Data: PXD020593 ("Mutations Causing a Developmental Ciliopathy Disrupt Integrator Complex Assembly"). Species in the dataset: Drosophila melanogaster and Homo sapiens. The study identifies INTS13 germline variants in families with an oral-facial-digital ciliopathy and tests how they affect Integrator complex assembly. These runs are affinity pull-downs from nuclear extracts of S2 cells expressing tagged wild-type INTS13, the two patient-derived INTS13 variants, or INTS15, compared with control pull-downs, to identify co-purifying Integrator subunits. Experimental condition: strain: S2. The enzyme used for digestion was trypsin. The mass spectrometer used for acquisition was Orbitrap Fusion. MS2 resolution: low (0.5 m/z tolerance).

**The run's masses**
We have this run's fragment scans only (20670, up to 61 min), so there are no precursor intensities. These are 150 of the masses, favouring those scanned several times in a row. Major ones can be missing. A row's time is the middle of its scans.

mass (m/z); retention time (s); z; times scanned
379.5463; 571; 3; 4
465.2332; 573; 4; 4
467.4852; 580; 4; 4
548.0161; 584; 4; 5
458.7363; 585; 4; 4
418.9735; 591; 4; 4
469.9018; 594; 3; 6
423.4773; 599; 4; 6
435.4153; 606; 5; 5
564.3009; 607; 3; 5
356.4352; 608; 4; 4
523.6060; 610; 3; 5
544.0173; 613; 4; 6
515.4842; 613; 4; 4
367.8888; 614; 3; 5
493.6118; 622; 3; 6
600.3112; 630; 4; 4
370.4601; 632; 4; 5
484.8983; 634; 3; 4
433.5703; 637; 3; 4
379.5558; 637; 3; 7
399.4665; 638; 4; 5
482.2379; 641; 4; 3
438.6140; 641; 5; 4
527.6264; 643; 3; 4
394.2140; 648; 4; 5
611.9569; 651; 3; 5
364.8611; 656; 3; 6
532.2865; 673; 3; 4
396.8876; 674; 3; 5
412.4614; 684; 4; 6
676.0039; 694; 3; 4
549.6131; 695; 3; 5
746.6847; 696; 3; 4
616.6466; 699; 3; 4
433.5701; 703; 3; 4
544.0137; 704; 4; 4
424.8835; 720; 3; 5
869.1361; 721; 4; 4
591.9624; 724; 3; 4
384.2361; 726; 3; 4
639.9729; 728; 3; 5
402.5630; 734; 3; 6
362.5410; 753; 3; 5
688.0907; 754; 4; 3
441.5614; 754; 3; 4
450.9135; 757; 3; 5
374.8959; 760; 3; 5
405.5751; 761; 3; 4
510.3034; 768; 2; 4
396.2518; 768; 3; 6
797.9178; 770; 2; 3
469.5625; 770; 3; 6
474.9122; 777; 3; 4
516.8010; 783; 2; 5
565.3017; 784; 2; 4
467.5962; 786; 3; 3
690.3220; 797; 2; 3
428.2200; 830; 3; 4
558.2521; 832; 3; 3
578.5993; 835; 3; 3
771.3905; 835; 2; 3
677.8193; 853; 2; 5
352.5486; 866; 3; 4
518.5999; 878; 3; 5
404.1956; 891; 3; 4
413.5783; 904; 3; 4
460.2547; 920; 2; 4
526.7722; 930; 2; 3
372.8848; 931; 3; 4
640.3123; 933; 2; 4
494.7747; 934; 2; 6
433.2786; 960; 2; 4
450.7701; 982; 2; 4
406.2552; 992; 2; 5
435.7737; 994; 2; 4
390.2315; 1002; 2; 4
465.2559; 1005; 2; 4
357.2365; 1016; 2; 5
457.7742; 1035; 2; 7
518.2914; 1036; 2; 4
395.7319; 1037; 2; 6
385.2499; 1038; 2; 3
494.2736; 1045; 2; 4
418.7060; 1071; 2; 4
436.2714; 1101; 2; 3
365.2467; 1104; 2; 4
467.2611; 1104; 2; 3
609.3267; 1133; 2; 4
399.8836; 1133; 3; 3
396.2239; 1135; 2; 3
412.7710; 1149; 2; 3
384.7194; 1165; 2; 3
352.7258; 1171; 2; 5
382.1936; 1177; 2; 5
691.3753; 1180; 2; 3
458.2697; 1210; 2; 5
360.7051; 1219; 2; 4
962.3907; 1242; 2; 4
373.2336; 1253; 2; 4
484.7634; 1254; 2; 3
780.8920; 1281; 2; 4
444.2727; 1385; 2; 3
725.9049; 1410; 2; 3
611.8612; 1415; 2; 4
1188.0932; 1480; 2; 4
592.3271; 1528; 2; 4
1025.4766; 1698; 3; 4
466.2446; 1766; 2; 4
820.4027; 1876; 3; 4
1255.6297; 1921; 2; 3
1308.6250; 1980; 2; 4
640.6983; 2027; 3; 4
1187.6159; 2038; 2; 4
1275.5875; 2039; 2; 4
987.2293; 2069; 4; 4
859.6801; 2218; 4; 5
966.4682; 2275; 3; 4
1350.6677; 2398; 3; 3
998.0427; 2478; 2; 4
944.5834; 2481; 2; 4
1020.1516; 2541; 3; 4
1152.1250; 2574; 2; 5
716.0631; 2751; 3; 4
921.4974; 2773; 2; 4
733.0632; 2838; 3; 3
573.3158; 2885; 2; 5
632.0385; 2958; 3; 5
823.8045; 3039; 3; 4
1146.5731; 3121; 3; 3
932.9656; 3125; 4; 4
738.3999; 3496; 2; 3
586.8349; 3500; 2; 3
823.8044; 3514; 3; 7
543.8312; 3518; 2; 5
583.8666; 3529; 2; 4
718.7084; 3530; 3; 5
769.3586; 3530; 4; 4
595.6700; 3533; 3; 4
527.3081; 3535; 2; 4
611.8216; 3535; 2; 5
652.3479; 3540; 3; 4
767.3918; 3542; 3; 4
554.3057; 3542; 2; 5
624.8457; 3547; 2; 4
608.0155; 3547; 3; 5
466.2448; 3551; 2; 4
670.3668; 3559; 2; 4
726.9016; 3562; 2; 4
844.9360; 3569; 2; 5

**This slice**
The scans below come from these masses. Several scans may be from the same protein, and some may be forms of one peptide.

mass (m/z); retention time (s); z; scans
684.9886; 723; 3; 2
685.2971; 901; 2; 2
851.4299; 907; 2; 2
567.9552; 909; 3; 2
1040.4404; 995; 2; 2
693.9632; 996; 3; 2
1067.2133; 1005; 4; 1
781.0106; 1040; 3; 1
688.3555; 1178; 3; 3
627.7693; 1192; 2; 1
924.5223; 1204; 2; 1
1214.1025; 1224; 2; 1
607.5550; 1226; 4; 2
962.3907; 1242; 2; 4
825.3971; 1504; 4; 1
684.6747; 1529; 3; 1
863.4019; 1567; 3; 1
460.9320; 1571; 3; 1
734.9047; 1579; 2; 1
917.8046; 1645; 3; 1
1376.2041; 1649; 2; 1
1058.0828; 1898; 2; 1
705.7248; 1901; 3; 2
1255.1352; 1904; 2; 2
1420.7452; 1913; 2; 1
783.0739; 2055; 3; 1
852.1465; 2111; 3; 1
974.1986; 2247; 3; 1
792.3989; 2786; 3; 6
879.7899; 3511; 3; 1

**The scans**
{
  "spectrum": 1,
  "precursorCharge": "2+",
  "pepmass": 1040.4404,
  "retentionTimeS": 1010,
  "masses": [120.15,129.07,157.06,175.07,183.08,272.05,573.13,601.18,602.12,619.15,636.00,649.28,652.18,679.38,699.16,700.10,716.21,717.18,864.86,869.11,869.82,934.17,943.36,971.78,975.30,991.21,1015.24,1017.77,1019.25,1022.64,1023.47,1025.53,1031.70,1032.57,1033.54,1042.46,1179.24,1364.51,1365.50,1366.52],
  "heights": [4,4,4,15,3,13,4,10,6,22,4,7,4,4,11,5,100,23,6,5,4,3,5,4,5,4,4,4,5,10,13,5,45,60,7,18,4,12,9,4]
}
Peak labels: 120.15 (imm. F), 129.07 (a1), 157.06 (y1-H2O), 175.07 (y1), 272.05 (b2), 573.13 (a5), 601.18 (b5), 652.18 (y5), 699.16 (b6-NH3), 700.10 (b6-NH3 13C), 716.21 (b6), 717.18 (b6 13C), 1031.70 (prec-H2O++), 1364.51 (y12), 1365.50 (y12 13C)
Top candidate: RDSQNN(deam)GSNFGYSSNFER
Confidence in the match: 85%
From: Eukaryotic initiation factor 4B (eIF4B, Q7PLL3)

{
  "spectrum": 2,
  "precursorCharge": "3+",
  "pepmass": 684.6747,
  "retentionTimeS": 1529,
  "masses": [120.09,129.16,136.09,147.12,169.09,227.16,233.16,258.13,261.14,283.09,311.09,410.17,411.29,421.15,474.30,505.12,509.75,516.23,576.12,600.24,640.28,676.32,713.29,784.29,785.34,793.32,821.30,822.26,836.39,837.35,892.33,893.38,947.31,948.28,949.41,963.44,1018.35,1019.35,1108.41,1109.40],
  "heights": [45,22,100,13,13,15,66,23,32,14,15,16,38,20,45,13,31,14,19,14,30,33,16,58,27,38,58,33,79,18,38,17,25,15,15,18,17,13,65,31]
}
Peak labels: 136.09 (imm. Y), 147.12 (y1), 283.09 (b2-H2O), 411.29 (y7++), 474.30 (b8++), 509.75 (b9++), 600.24 (b5), 713.29 (b6), 784.29 (b7), 785.34 (b7 13C), 821.30 (y7), 822.26 (y7 13C), 892.33 (y8), 893.38 (y8 13C), 947.31 (b8), 948.28 (b8 13C), 963.44 (y9), 1018.35 (b9), 1019.35 (b9 13C)
Top candidate: YHLDAIAYAAAAPEYDAVK
Confidence in the match: 99%
From: Protein virilizer (vir, Q9W1R5)

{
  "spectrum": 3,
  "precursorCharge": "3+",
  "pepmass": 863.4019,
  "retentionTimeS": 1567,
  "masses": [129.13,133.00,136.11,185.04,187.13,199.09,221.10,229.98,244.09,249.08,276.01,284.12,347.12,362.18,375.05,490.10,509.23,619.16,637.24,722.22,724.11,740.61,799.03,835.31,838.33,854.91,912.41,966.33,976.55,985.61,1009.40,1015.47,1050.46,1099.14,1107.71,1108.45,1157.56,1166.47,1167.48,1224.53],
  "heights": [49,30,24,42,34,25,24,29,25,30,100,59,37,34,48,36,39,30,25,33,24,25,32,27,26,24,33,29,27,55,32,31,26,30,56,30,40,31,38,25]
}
Peak labels: 129.13 (y1-H2O), 133.00 (a1), 276.01 (b2), 347.12 (a3), 362.18 (y4), 375.05 (b3), 490.10 (b4), 509.23 (y5), 619.16 (b5), 722.22 (y7), 740.61 (y15++), 835.31 (y8), 854.91 (y17++), 912.41 (y18++), 976.55 (y19-H2O++), 985.61 (y19++), 1009.40 (y10), 1050.46 (y20++), 1107.71 (y21++), 1108.45 (b9), 1157.56 (y22++), 1167.48 (y12), 1224.53 (y13)
Top candidate: C(cam)DVDEFNLDKQGGTSSLNVFGSAK
Confidence in the match: 99%
From: Eukaryotic initiation factor 4B (eIF4B, Q7PLL3)

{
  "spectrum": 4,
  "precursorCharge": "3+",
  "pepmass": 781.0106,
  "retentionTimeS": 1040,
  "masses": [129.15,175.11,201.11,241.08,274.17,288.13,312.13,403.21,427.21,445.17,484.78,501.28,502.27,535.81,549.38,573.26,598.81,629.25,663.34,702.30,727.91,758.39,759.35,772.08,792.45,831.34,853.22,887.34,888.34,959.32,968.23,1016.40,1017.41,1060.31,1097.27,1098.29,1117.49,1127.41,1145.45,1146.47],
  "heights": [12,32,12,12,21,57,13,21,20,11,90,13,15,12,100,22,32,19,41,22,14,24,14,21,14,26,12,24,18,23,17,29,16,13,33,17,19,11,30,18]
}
Peak labels: 175.11 (y1), 274.17 (y2), 427.21 (b7++), 484.78 (b8++), 501.28 (y4), 549.38 (b9++), 573.26 (y9++), 598.81 (b10++), 629.25 (y5), 663.34 (b11++), 727.91 (b12++), 758.39 (y6), 759.35 (y6 13C), 792.45 (b13++), 853.22 (b7), 887.34 (y7), 968.23 (b8), 1016.40 (y8), 1017.41 (y8 13C), 1097.27 (b9), 1098.29 (b9 13C), 1127.41 (y9-H2O), 1145.45 (y9), 1146.47 (y9 13C)
Top candidate: HRDEEADDEVEEEEQNIVR
Confidence in the match: 99%
From: a variant or close relative of Chromatin assembly factor 1, p180 subunit (Caf1-180, Q9W3D1)

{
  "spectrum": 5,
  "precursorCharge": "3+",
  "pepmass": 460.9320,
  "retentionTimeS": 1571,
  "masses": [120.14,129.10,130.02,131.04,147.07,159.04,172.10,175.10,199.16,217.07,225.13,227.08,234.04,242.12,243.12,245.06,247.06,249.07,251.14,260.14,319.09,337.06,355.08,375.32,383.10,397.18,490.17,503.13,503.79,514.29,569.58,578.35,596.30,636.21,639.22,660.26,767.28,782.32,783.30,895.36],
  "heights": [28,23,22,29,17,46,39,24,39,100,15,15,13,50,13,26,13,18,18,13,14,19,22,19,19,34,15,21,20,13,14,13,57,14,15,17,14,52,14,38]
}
Peak labels: 129.10 (y1-H2O), 147.07 (y1), 159.04 (imm. W), 199.16 (y3++), 217.07 (a2), 227.08 (b2-H2O), 242.12 (y2-H2O), 245.06 (b2), 260.14 (y2), 397.18 (y3), 596.30 (y5), 782.32 (y6), 783.30 (y6 13C), 895.36 (y7)
Top candidate: MLLQLWAQHLK
Confidence in the match: 99%
From: LD20590p (vers, Q9VTT2)

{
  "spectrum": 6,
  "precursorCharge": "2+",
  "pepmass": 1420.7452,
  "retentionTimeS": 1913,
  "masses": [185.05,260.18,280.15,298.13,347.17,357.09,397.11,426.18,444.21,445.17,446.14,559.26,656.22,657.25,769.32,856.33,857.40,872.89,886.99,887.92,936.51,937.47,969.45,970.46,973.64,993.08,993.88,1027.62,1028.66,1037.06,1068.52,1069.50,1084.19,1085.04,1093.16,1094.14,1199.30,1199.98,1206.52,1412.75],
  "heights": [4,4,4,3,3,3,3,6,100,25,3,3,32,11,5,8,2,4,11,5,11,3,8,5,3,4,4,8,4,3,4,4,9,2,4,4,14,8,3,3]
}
Peak labels: 260.18 (y2), 347.17 (y3), 397.11 (a4), 426.18 (y4-H2O), 444.21 (y4), 445.17 (y4 13C), 559.26 (y5), 656.22 (y6), 657.25 (y6 13C), 769.32 (y7), 856.33 (y8), 857.40 (y8 13C), 886.99 (b15++), 936.51 (b16++), 969.45 (y9), 970.46 (y9 13C), 973.64 (y17++), 1027.62 (b18-H2O++), 1068.52 (y10), 1084.19 (b19-H2O++), 1199.30 (b21++)
Top candidate: GFGYVELENREDLIHVLSLPDPSIK
Confidence in the match: 90%
From: Eukaryotic initiation factor 4B (eIF4B, Q7PLL3)

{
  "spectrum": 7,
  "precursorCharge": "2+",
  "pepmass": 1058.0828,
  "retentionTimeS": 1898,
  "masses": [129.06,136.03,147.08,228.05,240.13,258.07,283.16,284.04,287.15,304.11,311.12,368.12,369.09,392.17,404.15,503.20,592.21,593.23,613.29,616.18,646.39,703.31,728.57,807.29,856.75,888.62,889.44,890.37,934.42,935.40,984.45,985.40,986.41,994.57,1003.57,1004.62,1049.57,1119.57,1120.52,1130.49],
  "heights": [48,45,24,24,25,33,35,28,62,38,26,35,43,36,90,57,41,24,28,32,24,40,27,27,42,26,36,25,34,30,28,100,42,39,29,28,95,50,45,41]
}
Peak labels: 129.06 (y1-H2O), 147.08 (y1), 287.15 (b2-NH3), 304.11 (b2), 404.15 (y4), 503.20 (y5), 616.18 (y6), 703.31 (y7), 889.44 (y8), 890.37 (y8 13C), 984.45 (y9-H2O or y17++), 985.40 (b8), 986.41 (b8 13C), 1130.49 (y10)
Top candidate: FRPEINLDKLWSLVGAEK
Confidence in the match: 99%
From: Large ribosomal subunit protein uL15 (RpL27A, P41092)

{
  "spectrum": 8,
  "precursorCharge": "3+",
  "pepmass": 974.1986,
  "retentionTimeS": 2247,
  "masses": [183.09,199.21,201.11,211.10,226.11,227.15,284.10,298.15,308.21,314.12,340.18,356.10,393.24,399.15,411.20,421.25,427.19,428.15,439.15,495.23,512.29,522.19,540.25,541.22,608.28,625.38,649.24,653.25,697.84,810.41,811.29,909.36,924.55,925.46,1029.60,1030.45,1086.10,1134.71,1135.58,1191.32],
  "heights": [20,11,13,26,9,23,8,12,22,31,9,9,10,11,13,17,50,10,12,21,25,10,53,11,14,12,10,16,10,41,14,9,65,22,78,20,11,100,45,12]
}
Peak labels: 199.21 (a2), 227.15 (b2), 284.10 (y2), 298.15 (b3), 427.19 (b4), 428.15 (b4 13C), 512.29 (a5), 522.19 (y4-H2O or b5-H2O), 540.25 (y4 or b5), 625.38 (a6), 649.24 (y10++), 653.25 (b6), 697.84 (y11++), 810.41 (y13++), 909.36 (y7), 924.55 (y15++), 1029.60 (y17++), 1086.10 (y18++), 1134.71 (y19++), 1191.32 (b21++ or y20++)
Top candidate: LLAELLPLPLPMPQPLC(cam)DQLQQQHK
Confidence in the match: 99%
From: Protein virilizer (vir, Q9W1R5)

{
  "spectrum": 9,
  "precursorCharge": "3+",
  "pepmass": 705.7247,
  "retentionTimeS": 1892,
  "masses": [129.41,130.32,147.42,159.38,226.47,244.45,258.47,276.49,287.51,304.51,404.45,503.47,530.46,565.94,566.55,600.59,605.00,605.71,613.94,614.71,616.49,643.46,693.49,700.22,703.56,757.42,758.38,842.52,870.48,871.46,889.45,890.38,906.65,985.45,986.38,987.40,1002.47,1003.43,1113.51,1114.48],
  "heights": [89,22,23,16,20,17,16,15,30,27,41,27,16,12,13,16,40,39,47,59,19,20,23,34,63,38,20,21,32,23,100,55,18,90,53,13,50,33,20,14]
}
The same neutral mass as scan 7, at another charge and at about the same time. The peaks in common include that scan's b2, y1, y4, y5, y6, y7 and y8.
Peak labels: 147.42 (y1), 159.38 (imm. W), 276.49 (y2 or a2), 304.51 (b2), 404.45 (y4), 503.47 (y5), 530.46 (b4), 565.94 (y10++), 605.00 (y16+++ or b10-H2O++), 613.94 (b10++), 616.49 (y6), 643.46 (b5), 700.22 (prec-H2O+++), 703.56 (y7), 757.42 (b6), 758.38 (b6 13C), 842.52 (a7), 870.48 (b7), 871.46 (b7 13C), 889.45 (y8), 890.38 (y8 13C), 906.65 (y16++), 985.45 (b17++ or b8), 1002.47 (y9), 1003.43 (y9 13C), 1113.51 (b9), 1114.48 (b9 13C)
Top candidate: FRPEINLDKLWSLVGAEK
Confidence in the match: 99%
From: Large ribosomal subunit protein uL15 (RpL27A, P41092)

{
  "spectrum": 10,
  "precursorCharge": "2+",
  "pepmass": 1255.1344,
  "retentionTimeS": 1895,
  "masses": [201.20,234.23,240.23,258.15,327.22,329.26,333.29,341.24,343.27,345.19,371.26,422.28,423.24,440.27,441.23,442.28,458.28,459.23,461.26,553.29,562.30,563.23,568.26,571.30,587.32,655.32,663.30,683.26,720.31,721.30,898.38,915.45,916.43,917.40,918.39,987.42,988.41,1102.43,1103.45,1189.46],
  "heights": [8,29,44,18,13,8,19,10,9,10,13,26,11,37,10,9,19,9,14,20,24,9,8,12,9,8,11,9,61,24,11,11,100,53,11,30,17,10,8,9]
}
Peak labels: 234.23 (y2), 240.23 (b3-H2O), 258.15 (b3), 333.29 (y3), 343.27 (a4), 371.26 (b4), 440.27 (b5-H2O), 441.23 (b5-H2O 13C), 458.28 (b5), 461.26 (y4), 553.29 (b6-H2O), 562.30 (y5), 563.23 (y5 13C), 571.30 (b6), 663.30 (y6), 720.31 (y7), 721.30 (y7 13C), 898.38 (y9-H2O), 915.45 (b9-H2O), 916.43 (y9 or b9-NH3), 987.42 (y10), 988.41 (y10 13C), 1102.43 (y11), 1103.45 (y11 13C), 1189.46 (y12 or b11-NH3)
Top candidate: GTVISLQSFLC(cam)NSDAPVGTTQVSK
Confidence in the match: 99%
From: Eukaryotic initiation factor 4B (eIF4B, Q7PLL3)

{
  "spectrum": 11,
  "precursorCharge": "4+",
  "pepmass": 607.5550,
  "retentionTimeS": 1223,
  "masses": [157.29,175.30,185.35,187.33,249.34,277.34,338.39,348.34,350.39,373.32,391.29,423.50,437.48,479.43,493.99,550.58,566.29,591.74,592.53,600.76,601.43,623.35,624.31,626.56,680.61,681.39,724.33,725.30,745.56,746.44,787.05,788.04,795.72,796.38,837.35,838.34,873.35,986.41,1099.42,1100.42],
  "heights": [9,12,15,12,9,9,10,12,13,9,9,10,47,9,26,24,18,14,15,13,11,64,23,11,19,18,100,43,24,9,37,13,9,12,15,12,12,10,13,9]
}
Peak labels: 175.30 (y1), 338.39 (y2), 350.39 (b3), 437.48 (b8++ or y3), 479.43 (b4), 493.99 (b9++), 550.58 (b10++), 566.29 (y4), 600.76 (b11++), 623.35 (y5), 624.31 (y5 13C), 724.33 (y6), 725.30 (y6 13C), 745.56 (b13++), 787.05 (b14-H2O++), 795.72 (b14++), 837.35 (y7), 873.35 (b8), 986.41 (b9)
Top candidate: VLHEAEGHIITC(cam)ETITGEVYR
Confidence in the match: 99%
From: Small nuclear ribonucleoprotein Sm D3 (SmD3, O44437)

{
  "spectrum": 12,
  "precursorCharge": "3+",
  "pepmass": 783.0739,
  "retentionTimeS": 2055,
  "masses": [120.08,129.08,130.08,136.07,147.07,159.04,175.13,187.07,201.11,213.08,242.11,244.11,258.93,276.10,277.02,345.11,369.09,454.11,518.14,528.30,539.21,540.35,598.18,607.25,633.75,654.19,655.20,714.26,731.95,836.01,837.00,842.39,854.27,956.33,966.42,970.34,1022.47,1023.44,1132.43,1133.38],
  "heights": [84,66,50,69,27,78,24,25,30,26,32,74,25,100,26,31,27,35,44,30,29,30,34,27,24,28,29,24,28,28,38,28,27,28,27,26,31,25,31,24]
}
Peak labels: 120.08 (imm. F), 129.08 (y1-H2O), 136.07 (imm. Y), 147.07 (y1), 159.04 (imm. W), 244.11 (y2), 276.10 (b2), 345.11 (y3), 714.26 (b6), 842.39 (b7), 1022.47 (y8), 1023.44 (y8 13C)
Top candidate: FQLPDLQLQNQWNYTLTPK
Confidence in the match: 90%
From: Chromatin assembly factor 1, p180 subunit (Caf1-180, Q9W3D1)

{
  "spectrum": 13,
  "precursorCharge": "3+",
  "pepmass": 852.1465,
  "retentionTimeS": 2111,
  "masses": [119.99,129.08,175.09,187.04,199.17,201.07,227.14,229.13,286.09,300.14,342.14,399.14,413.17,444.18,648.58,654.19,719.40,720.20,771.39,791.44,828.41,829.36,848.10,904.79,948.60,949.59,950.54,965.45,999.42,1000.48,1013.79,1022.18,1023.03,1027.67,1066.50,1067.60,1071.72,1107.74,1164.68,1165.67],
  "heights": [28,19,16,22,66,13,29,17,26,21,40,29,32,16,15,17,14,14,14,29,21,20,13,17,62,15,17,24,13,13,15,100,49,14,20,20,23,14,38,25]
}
Peak labels: 119.99 (imm. F), 175.09 (y1), 199.17 (a2), 227.14 (b2), 286.09 (y5++), 342.14 (b3), 413.17 (b4), 771.39 (y7), 791.44 (y15++), 828.41 (y8), 848.10 (y16++), 904.79 (y17++), 948.60 (y18++), 965.45 (y9), 1022.18 (y19++), 1066.50 (y10), 1071.72 (y20++), 1164.68 (y22++), 1165.67 (y11)
Top candidate: IIDAVFSNLTSVEVTHGISILAVR
Confidence in the match: 99%
From: Protein virilizer (vir, Q9W1R5)

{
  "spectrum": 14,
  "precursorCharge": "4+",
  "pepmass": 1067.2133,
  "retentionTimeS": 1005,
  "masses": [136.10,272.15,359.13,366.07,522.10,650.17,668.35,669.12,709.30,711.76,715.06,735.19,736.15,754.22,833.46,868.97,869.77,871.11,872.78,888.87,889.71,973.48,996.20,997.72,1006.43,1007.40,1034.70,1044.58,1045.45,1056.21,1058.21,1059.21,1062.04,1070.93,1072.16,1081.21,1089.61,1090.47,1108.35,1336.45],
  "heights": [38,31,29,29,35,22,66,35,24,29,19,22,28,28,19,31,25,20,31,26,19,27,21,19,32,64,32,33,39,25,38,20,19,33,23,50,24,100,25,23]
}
Peak labels: no assignments
Top candidate: no confident match

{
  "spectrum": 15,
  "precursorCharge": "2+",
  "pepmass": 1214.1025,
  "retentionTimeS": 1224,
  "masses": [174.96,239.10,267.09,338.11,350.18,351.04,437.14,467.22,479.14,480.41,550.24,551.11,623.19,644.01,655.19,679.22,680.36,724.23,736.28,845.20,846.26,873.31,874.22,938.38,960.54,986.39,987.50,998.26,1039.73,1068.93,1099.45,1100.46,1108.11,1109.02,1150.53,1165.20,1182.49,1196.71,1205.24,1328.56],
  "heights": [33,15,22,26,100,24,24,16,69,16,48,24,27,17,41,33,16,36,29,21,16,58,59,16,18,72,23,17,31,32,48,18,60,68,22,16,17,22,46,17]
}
Same neutral mass as scan 11, in a different charge state and at about the same time. Recurring here: that scan's b3, b4, b8, b9, y1, y2, y5 and y6.
Peak labels: 174.96 (y1), 338.11 (y2), 350.18 (b3), 351.04 (b3 13C), 437.14 (y3), 479.14 (b4), 550.24 (b5), 623.19 (y5), 679.22 (b6), 680.36 (b6 13C), 724.23 (y6), 736.28 (b7), 873.31 (b8), 938.38 (y8), 986.39 (b9), 987.50 (b9 13C), 1039.73 (y18++), 1099.45 (b10), 1100.46 (b10 13C), 1108.11 (y19++), 1182.49 (b11-H2O), 1205.24 (prec-H2O++), 1328.56 (y11)
Top candidate: VLHEAEGHIITC(cam)ETITGEVYR
Confidence in the match: 99%
From: Small nuclear ribonucleoprotein Sm D3 (SmD3, O44437)

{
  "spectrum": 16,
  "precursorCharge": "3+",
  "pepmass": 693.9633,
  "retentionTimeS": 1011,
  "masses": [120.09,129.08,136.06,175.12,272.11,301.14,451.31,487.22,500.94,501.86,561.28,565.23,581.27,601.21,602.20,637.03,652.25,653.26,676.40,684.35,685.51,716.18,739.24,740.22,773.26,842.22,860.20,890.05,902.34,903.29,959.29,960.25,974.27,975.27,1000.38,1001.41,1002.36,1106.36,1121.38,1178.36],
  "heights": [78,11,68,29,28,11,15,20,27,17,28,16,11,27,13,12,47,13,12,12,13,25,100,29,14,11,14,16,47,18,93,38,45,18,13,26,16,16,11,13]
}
Same neutral mass as scan 1, at another charge and at about the same time. The peaks in common include scan 1's b2, b5, b6, y1 and y5.
Peak labels: 120.09 (imm. F), 129.08 (a1), 136.06 (imm. Y), 175.12 (y1), 272.11 (b2), 301.14 (b5++), 451.31 (y3), 487.22 (b4), 561.28 (b10++), 565.23 (y4), 601.21 (b5), 602.20 (b5 13C), 652.25 (y5), 653.26 (y5 13C), 716.18 (b6), 739.24 (y6), 773.26 (b7), 842.22 (b8-H2O), 860.20 (b8), 902.34 (y7), 903.29 (y7 13C), 959.29 (y8), 960.25 (y8 13C), 974.27 (b9), 975.27 (b9 13C), 1106.36 (y9), 1121.38 (b10), 1178.36 (b11)
Top candidate: RDSQNN(deam)GSNFGYSSNFER
Confidence in the match: 85%
From: Eukaryotic initiation factor 4B (eIF4B, Q7PLL3)

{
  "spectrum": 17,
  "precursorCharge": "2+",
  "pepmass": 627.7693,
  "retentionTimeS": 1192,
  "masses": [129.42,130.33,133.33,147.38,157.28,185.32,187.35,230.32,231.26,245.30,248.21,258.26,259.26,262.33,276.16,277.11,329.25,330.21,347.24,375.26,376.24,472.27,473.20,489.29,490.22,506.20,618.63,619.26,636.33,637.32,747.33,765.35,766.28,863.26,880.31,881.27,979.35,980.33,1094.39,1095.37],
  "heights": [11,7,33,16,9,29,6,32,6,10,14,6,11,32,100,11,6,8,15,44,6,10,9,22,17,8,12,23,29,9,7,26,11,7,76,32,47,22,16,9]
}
Peak labels: 133.33 (a1), 147.38 (y1), 248.21 (a2), 258.26 (b2-H2O), 262.33 (y2), 276.16 (b2), 347.24 (a3), 375.26 (y3 or b3), 472.27 (b4-H2O or y4-NH3), 489.29 (y4), 618.63 (prec-H2O++), 636.33 (y5), 637.32 (y5 13C), 747.33 (y6-H2O), 765.35 (y6), 880.31 (y7 or b7), 979.35 (y8), 980.33 (y8 13C), 1094.39 (y9), 1095.37 (y9 13C)
Top candidate: C(cam)DVDEFNLDK
Confidence in the match: 99%
From: Eukaryotic initiation factor 4B (eIF4B, Q7PLL3)

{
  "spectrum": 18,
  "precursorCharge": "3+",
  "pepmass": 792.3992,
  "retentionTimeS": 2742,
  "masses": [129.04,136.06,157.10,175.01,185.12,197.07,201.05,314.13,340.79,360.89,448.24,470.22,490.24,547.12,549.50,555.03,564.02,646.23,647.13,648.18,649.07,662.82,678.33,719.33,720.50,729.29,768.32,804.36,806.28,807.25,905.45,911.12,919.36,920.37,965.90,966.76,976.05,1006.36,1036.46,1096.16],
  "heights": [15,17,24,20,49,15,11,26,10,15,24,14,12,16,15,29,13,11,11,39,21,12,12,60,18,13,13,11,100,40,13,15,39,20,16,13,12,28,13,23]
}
Peak labels: 157.10 (a2 or y1-H2O), 175.01 (y1), 185.12 (b2), 314.13 (b3), 360.89 (y2), 448.24 (y3), 547.12 (y4), 564.02 (b10++), 648.18 (y5), 649.07 (y5 13C), 719.33 (y6), 720.50 (y6 13C), 729.29 (b13++), 804.36 (y14++), 806.28 (y7), 807.25 (y7 13C), 911.12 (y16++), 919.36 (y8), 920.37 (y8 13C), 965.90 (y17-H2O++), 1006.36 (y9), 1096.16 (y19++)
Top candidate: LAELQVDKNDNESLSATVSWR
Confidence in the match: 99%
From: Eukaryotic initiation factor 4B (eIF4B, Q7PLL3)

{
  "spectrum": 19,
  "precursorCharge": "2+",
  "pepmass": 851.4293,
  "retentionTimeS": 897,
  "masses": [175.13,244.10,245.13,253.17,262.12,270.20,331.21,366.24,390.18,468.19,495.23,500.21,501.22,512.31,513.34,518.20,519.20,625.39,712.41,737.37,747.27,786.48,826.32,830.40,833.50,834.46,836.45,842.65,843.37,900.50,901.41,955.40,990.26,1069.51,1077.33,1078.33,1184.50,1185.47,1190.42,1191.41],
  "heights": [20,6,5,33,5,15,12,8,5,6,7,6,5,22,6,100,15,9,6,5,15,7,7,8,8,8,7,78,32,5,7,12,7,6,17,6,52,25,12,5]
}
Peak labels: 175.13 (y1), 244.10 (y2-H2O), 253.17 (b2-NH3), 262.12 (y2), 270.20 (b2), 366.24 (b3-NH3), 390.18 (y3), 495.23 (b4-NH3), 500.21 (y4-H2O), 512.31 (b4), 513.34 (b4 13C), 518.20 (y4), 519.20 (y4 13C), 625.39 (b5), 712.41 (b6), 747.27 (y6), 826.32 (b7), 842.65 (prec-H2O++), 843.37 (prec-NH3++), 955.40 (b8), 990.26 (y8), 1069.51 (b9), 1077.33 (y9), 1078.33 (y9 13C), 1184.50 (b10), 1185.47 (b10 13C), 1190.42 (y10), 1191.41 (y10 13C)
Top candidate: IRIELSNENDQQSR
Confidence in the match: 99%
From: Eukaryotic initiation factor 4B (eIF4B, Q7PLL3)

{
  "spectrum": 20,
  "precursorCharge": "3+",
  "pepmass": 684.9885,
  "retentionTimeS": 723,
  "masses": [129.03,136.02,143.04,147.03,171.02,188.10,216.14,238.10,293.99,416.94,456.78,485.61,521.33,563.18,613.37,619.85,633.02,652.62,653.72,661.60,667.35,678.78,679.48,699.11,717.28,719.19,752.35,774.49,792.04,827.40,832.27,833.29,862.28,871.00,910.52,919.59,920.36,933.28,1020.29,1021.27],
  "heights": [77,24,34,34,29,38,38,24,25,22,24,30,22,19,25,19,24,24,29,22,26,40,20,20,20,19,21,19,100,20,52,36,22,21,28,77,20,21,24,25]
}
Peak labels: 188.10 (a2), 216.14 (b2), 416.94 (y8++), 613.37 (y18+++), 667.35 (b7), 717.28 (y7-H2O), 792.04 (y15++), 827.40 (y16++), 832.27 (y8), 871.00 (y17++), 910.52 (y18-H2O++), 919.59 (y18++), 933.28 (y9), 1020.29 (y10)
Top candidate: NTPSAPVQHTSTPMGSGNNR
Confidence in the match: 90%
From: histone acetyltransferase (enok, Q9W1A9)

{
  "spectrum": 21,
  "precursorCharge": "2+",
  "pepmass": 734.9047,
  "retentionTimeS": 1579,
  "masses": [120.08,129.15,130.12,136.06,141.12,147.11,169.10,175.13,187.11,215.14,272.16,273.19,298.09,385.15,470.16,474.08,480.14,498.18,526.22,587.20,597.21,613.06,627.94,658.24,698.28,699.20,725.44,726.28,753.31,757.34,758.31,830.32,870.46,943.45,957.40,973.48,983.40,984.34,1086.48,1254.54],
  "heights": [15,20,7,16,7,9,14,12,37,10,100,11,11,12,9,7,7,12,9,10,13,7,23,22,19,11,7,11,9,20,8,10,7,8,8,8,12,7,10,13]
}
Peak labels: 175.13 (y1), 187.11 (a2), 215.14 (b2), 272.16 (y2), 470.16 (y9-H2O++), 474.08 (y4), 587.20 (y5), 627.94 (y12++), 658.24 (y6), 757.34 (y7), 758.31 (y7 13C), 870.46 (y8), 957.40 (y9), 1086.48 (y10), 1254.54 (y12)
Top candidate: TIPAESLVALSDPR
Confidence in the match: 99%
From: RE61424p (Dmel\CG1888, Q7JWH6)

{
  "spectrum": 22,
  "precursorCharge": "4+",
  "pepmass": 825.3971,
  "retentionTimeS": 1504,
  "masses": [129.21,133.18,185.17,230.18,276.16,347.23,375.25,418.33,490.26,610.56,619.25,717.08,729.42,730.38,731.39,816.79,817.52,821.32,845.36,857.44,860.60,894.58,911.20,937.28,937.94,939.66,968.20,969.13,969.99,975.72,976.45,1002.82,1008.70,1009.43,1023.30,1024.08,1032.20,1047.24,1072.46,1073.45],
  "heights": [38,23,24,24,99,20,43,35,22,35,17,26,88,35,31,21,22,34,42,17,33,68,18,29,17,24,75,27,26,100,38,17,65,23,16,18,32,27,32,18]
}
Against scan 3, this peptide measures about 710.38 Da heavier. Shared peaks include scan 3's b2, b3, b4 and b5. Shifted by that mass: that scan's y4 to 1072.46 (y11 here).
Peak labels: 133.18 (a1), 276.16 (b2), 347.23 (a3), 375.25 (b3), 418.33 (y4), 490.26 (b4), 610.56 (y12++), 619.25 (b5), 717.08 (y14++), 729.42 (y7), 730.38 (y7 13C), 816.79 (y16++), 821.32 (prec-H2O++++), 845.36 (y25+++), 857.44 (y8 or b24+++), 860.60 (y17++), 894.58 (y26+++), 911.20 (y18++), 937.28 (y27+++), 939.66 (y19++), 968.20 (y20++), 975.72 (y28+++), 976.45 (b8-NH3), 1008.70 (y29+++), 1023.30 (y21-H2O++), 1032.20 (y21++), 1047.24 (y30+++), 1072.46 (y11), 1073.45 (y11 13C)
Top candidate: C(cam)DVDEFNLDKQGGTSSLNVFGSAKPVDTAAR
Confidence in the match: 99%
From: Eukaryotic initiation factor 4B (eIF4B, Q7PLL3)

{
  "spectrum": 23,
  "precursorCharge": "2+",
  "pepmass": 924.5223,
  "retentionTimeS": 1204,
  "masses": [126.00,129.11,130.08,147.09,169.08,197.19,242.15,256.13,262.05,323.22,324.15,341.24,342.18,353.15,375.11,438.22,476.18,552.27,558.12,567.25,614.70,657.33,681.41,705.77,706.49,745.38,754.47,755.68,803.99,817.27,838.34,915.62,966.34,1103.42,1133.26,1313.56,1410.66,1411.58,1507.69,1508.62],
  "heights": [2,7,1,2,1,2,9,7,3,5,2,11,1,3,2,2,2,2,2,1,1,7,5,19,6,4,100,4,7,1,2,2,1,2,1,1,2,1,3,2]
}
Peak labels: 129.11 (y1-H2O), 147.09 (y1), 242.15 (b2), 262.05 (y2), 323.22 (b3-H2O), 341.24 (b3), 375.11 (y3), 438.22 (b4), 476.18 (y4), 657.33 (y11++), 705.77 (y12++), 745.38 (b7), 754.47 (y13++), 803.99 (y14++), 838.34 (y7), 1103.42 (y9), 1507.69 (y13), 1508.62 (y13 13C)
Top candidate: LKVPPPIHQFSQTLDK
Confidence in the match: 99%
From: Large ribosomal subunit protein eL8 (RpL7A, P46223)

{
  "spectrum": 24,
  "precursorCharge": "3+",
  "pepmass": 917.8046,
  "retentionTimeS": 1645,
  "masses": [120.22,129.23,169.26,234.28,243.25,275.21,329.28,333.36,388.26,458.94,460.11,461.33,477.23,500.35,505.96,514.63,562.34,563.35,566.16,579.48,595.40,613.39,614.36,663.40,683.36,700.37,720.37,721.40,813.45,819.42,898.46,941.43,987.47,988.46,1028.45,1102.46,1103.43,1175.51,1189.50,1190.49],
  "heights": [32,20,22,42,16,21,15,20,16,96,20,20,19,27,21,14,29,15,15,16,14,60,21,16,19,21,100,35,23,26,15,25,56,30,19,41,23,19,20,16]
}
Against scan 10, the neutral mass is about 242.14 Da heavier. Recurring here: that scan's y2, y3, y4, y5, y6, y7, y10 and y11. Shifted by that mass: scan 10's b3 to 500.35 (b5 here), b4 to 613.39 (b6 here), b5 to 700.37 (b7 here), b6 to 813.45 (b8 here).
Peak labels: 120.22 (imm. F), 129.23 (y1-H2O), 234.28 (y2), 243.25 (b2), 333.36 (y3), 458.94 (y9++), 461.33 (y4), 500.35 (b5), 514.63 (b10++), 562.34 (y5), 595.40 (b6-H2O or y12++), 613.39 (b6), 614.36 (b6 13C), 663.40 (y6), 683.36 (b7-NH3), 700.37 (b7), 720.37 (y7), 721.40 (y7 13C), 813.45 (b8), 819.42 (y8), 898.46 (y9-H2O), 941.43 (b9), 987.47 (y10), 988.46 (y10 13C), 1028.45 (b10), 1102.46 (y11), 1103.43 (y11 13C), 1175.51 (b11), 1189.50 (y12), 1190.49 (y12 13C)
Top candidate: NKGTVISLQSFLC(cam)NSDAPVGTTQVSK
Confidence in the match: 99%
From: Eukaryotic initiation factor 4B (eIF4B, Q7PLL3)

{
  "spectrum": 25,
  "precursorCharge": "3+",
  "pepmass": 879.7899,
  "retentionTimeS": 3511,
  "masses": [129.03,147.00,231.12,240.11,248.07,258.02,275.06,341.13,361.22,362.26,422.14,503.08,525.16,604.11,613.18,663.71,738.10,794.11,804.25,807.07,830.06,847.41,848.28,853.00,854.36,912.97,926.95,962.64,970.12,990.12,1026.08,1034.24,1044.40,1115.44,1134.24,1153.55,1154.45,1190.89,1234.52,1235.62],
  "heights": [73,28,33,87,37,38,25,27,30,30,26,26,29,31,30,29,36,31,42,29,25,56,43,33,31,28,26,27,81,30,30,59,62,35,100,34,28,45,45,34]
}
Peak labels: 129.03 (y1-H2O), 147.00 (y1), 231.12 (y4++), 258.02 (b3), 275.06 (y2), 525.16 (y15-H2O+++), 794.11 (y22+++), 853.00 (y16++), 926.95 (y17++), 970.12 (y18++), 1034.24 (y19++), 1044.40 (y10), 1115.44 (y11), 1134.24 (y21++), 1190.89 (y22++)
Top candidate: GTVISLQSFLC(cam)NSDAPVGTTQVSKK
Confidence in the match: 99%
From: Eukaryotic initiation factor 4B (eIF4B, Q7PLL3)

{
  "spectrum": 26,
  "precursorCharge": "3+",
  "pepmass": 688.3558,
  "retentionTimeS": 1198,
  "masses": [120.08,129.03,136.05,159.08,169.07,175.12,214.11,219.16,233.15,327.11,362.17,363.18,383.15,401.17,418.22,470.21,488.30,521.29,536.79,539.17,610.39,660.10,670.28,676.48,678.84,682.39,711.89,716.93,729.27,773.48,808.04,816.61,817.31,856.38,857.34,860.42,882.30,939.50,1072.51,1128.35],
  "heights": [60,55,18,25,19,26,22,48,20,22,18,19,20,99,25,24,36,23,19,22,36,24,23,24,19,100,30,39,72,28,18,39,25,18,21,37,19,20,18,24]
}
Relative to scan 22, the neutral mass is about 1235.51 Da lighter. The peaks in common include scan 22's y4, y7, y11, y12++, y17++ and y19++.
Peak labels: 120.08 (imm. F), 159.08 (y3++), 169.07 (b2-NH3), 175.12 (y1), 327.11 (b4-NH3), 418.22 (y4), 536.79 (y11++), 610.39 (y12++), 660.10 (y13++), 682.39 (prec-H2O+++), 729.27 (y7), 773.48 (y15++), 808.04 (y16-H2O++), 817.31 (y16++), 857.34 (y8), 860.42 (y17++), 939.50 (y19++), 1072.51 (y11)
Top candidate: QGGTSSLNVFGSAKPVDTAAR
Confidence in the match: 99%
From: Eukaryotic initiation factor 4B (eIF4B, Q7PLL3)

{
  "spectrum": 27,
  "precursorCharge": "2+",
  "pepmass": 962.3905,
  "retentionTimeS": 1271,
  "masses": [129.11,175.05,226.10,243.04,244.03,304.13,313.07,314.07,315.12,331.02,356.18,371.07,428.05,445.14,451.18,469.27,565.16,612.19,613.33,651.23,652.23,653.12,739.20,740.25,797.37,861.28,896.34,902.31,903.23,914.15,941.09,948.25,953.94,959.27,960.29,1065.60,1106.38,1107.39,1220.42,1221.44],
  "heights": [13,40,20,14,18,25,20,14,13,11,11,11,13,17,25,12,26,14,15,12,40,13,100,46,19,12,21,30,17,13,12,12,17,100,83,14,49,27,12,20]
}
Compared with scan 1, the neutral mass is about 156.10 Da lighter. Recurring here: scan 1's y1 and y5. Moved by the same mass: that scan's b5 to 445.14 (b4 here).
Peak labels: 175.05 (y1), 304.13 (y2), 313.07 (b3-H2O), 331.02 (b3), 428.05 (b4-NH3), 445.14 (b4), 451.18 (y3), 565.16 (y4), 652.23 (y5), 653.12 (y5 13C), 739.20 (y6), 740.25 (y6 13C), 797.37 (y14++), 861.28 (y15++), 902.31 (y7), 903.23 (y7 13C), 948.25 (b9-NH3), 959.27 (y8), 1106.38 (y9), 1107.39 (y9 13C), 1220.42 (y10)
Top candidate: DSQNN(deam)GSNFGYSSNFER
Confidence in the match: 80%
Also possible: DSQNNGSN(deam)FGYSSNFER (prob. 15%)
The fragments leave the site open.
From: Eukaryotic initiation factor 4B (eIF4B, Q7PLL3)

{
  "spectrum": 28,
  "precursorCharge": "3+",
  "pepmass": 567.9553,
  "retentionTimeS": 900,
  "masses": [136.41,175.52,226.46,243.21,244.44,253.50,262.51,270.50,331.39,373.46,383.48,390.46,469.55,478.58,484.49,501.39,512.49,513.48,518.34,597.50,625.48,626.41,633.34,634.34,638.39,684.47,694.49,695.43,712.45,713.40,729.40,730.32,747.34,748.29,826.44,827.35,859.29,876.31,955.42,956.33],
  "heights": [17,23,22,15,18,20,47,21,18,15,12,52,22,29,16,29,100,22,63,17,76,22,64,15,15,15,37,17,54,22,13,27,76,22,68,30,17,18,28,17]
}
Same neutral mass as scan 19, in a different charge state and at about the same time. Recurring here: that scan's b5, b6, b7, b8, y2, y3, y4 and y6.
Peak labels: 262.51 (y2), 383.48 (b3), 390.46 (y3), 469.55 (b8-H2O++), 478.58 (b8++), 501.39 (y4-NH3), 512.49 (b4), 513.48 (b4 13C), 518.34 (y4), 597.50 (a5), 625.48 (b5), 626.41 (b5 13C), 633.34 (y5), 634.34 (y5 13C), 684.47 (a6), 694.49 (b6-H2O), 695.43 (b6-H2O 13C), 712.45 (b6), 713.40 (b6 13C), 729.40 (y6-H2O), 730.32 (y6-NH3), 747.34 (y6), 748.29 (y6 13C), 826.44 (b7), 827.35 (b7 13C), 876.31 (y7), 955.42 (b8), 956.33 (b8 13C)
Top candidate: IRIELSNENDQQSR
Confidence in the match: 99%
From: Eukaryotic initiation factor 4B (eIF4B, Q7PLL3)

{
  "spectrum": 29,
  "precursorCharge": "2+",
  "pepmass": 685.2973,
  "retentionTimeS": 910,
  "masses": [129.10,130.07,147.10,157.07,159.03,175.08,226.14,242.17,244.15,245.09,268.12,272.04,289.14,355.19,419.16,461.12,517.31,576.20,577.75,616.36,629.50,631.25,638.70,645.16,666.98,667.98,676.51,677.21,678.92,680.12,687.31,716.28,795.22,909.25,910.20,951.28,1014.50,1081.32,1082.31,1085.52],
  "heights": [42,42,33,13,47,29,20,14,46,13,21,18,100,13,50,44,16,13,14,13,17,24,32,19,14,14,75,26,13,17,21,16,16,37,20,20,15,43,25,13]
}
Peak labels: 129.10 (a1), 157.07 (y1-H2O), 175.08 (y1), 272.04 (y2-NH3), 289.14 (y2), 419.16 (b3), 461.12 (y4), 576.20 (y5), 676.51 (prec-H2O++), 677.21 (prec-NH3++), 680.12 (b6), 909.25 (b8), 910.20 (b8 13C), 951.28 (y9), 1081.32 (b10), 1082.31 (b10 13C)
Top candidate: RFDGFGNN(deam)GDNR
Confidence in the match: 99%
From: Eukaryotic initiation factor 4B (eIF4B, Q7PLL3)

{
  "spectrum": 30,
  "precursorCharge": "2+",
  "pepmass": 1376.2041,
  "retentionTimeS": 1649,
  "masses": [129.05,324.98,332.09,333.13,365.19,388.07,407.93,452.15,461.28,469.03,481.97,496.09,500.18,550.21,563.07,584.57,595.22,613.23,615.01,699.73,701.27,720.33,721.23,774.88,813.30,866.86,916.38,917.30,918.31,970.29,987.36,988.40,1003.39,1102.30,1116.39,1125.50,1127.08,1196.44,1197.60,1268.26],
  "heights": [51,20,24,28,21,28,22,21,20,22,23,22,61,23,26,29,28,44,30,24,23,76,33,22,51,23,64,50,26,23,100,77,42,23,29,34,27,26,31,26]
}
The same neutral mass as scan 24, at another charge and at about the same time. Recurring here: scan 24's b5, b6, b8, y3, y4, y7 and y10.
Peak labels: 129.05 (y1-H2O), 333.13 (y3), 461.28 (y4), 500.18 (b5), 595.22 (b6-H2O), 613.23 (b6), 720.33 (y7), 721.23 (y7 13C), 813.30 (b8), 916.38 (y9), 987.36 (y10), 988.40 (y10 13C)
Top candidate: NKGTVISLQSFLC(cam)NSDAPVGTTQVSK
Confidence in the match: 90%
From: Eukaryotic initiation factor 4B (eIF4B, Q7PLL3)

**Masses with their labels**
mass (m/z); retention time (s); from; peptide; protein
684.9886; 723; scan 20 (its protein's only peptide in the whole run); NTPSAPVQHTSTPMGSGNNR; enok (rests on one peptide)
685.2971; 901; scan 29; RFDGFGNN(deam)GDNR; eIF4B
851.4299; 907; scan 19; IRIELSNENDQQSR; eIF4B
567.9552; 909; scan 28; IRIELSNENDQQSR; eIF4B
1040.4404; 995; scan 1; RDSQNN(deam)GSNFGYSSNFER; eIF4B
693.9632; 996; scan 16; RDSQNN(deam)GSNFGYSSNFER; eIF4B
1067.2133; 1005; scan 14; no label; -
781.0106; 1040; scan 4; HRDEEADDEVEEEEQNIVR; a variant or close relative of Caf1-180
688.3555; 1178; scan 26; QGGTSSLNVFGSAKPVDTAAR; eIF4B
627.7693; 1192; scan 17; C(cam)DVDEFNLDK; eIF4B
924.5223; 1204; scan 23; LKVPPPIHQFSQTLDK; RpL7A
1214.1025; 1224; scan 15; VLHEAEGHIITC(cam)ETITGEVYR; SmD3
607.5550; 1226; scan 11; VLHEAEGHIITC(cam)ETITGEVYR; SmD3
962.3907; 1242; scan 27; DSQNN(deam)GSNFGYSSNFER (site uncertain); eIF4B
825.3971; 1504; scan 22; C(cam)DVDEFNLDKQGGTSSLNVFGSAKPVDTAAR; eIF4B
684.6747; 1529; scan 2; YHLDAIAYAAAAPEYDAVK; vir
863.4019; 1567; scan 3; C(cam)DVDEFNLDKQGGTSSLNVFGSAK; eIF4B
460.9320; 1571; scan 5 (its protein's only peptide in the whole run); MLLQLWAQHLK; vers (rests on one peptide)
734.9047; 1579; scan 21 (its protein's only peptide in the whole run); TIPAESLVALSDPR; RE61424p (Q7JWH6) (rests on one peptide)
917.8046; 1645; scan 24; NKGTVISLQSFLC(cam)NSDAPVGTTQVSK; eIF4B
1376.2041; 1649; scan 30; NKGTVISLQSFLC(cam)NSDAPVGTTQVSK; eIF4B
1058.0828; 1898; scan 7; FRPEINLDKLWSLVGAEK; RpL27A
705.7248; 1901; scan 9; FRPEINLDKLWSLVGAEK; RpL27A
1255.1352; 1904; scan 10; GTVISLQSFLC(cam)NSDAPVGTTQVSK; eIF4B
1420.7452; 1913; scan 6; GFGYVELENREDLIHVLSLPDPSIK; eIF4B
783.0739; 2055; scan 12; FQLPDLQLQNQWNYTLTPK; Caf1-180
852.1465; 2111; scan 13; IIDAVFSNLTSVEVTHGISILAVR; vir
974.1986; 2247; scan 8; LLAELLPLPLPMPQPLC(cam)DQLQQQHK; vir
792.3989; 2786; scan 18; LAELQVDKNDNESLSATVSWR; eIF4B
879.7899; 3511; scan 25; GTVISLQSFLC(cam)NSDAPVGTTQVSKK; eIF4B

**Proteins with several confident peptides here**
- Scans 1, 3, 6, 10, 16, 17, 18, 19, 22, 24, 25, 26, 27, 28, 29 and 30: 13 peptides of Eukaryotic initiation factor 4B (eIF4B, Q7PLL3). These scans cover residues 11-37, 122-146, 150-163, 169-180, 187-204, 296-326 and 353-373 of its 459 residues.
- Scans 2, 8 and 13: 3 peptides of Protein virilizer (vir, Q9W1R5). These scans cover residues 864-882, 1214-1238 and 1411-1434 of its 1854 residues.
- Scans 4 and 12: 2 peptides of Chromatin assembly factor 1, p180 subunit (Caf1-180, Q9W3D1) or of its close relatives.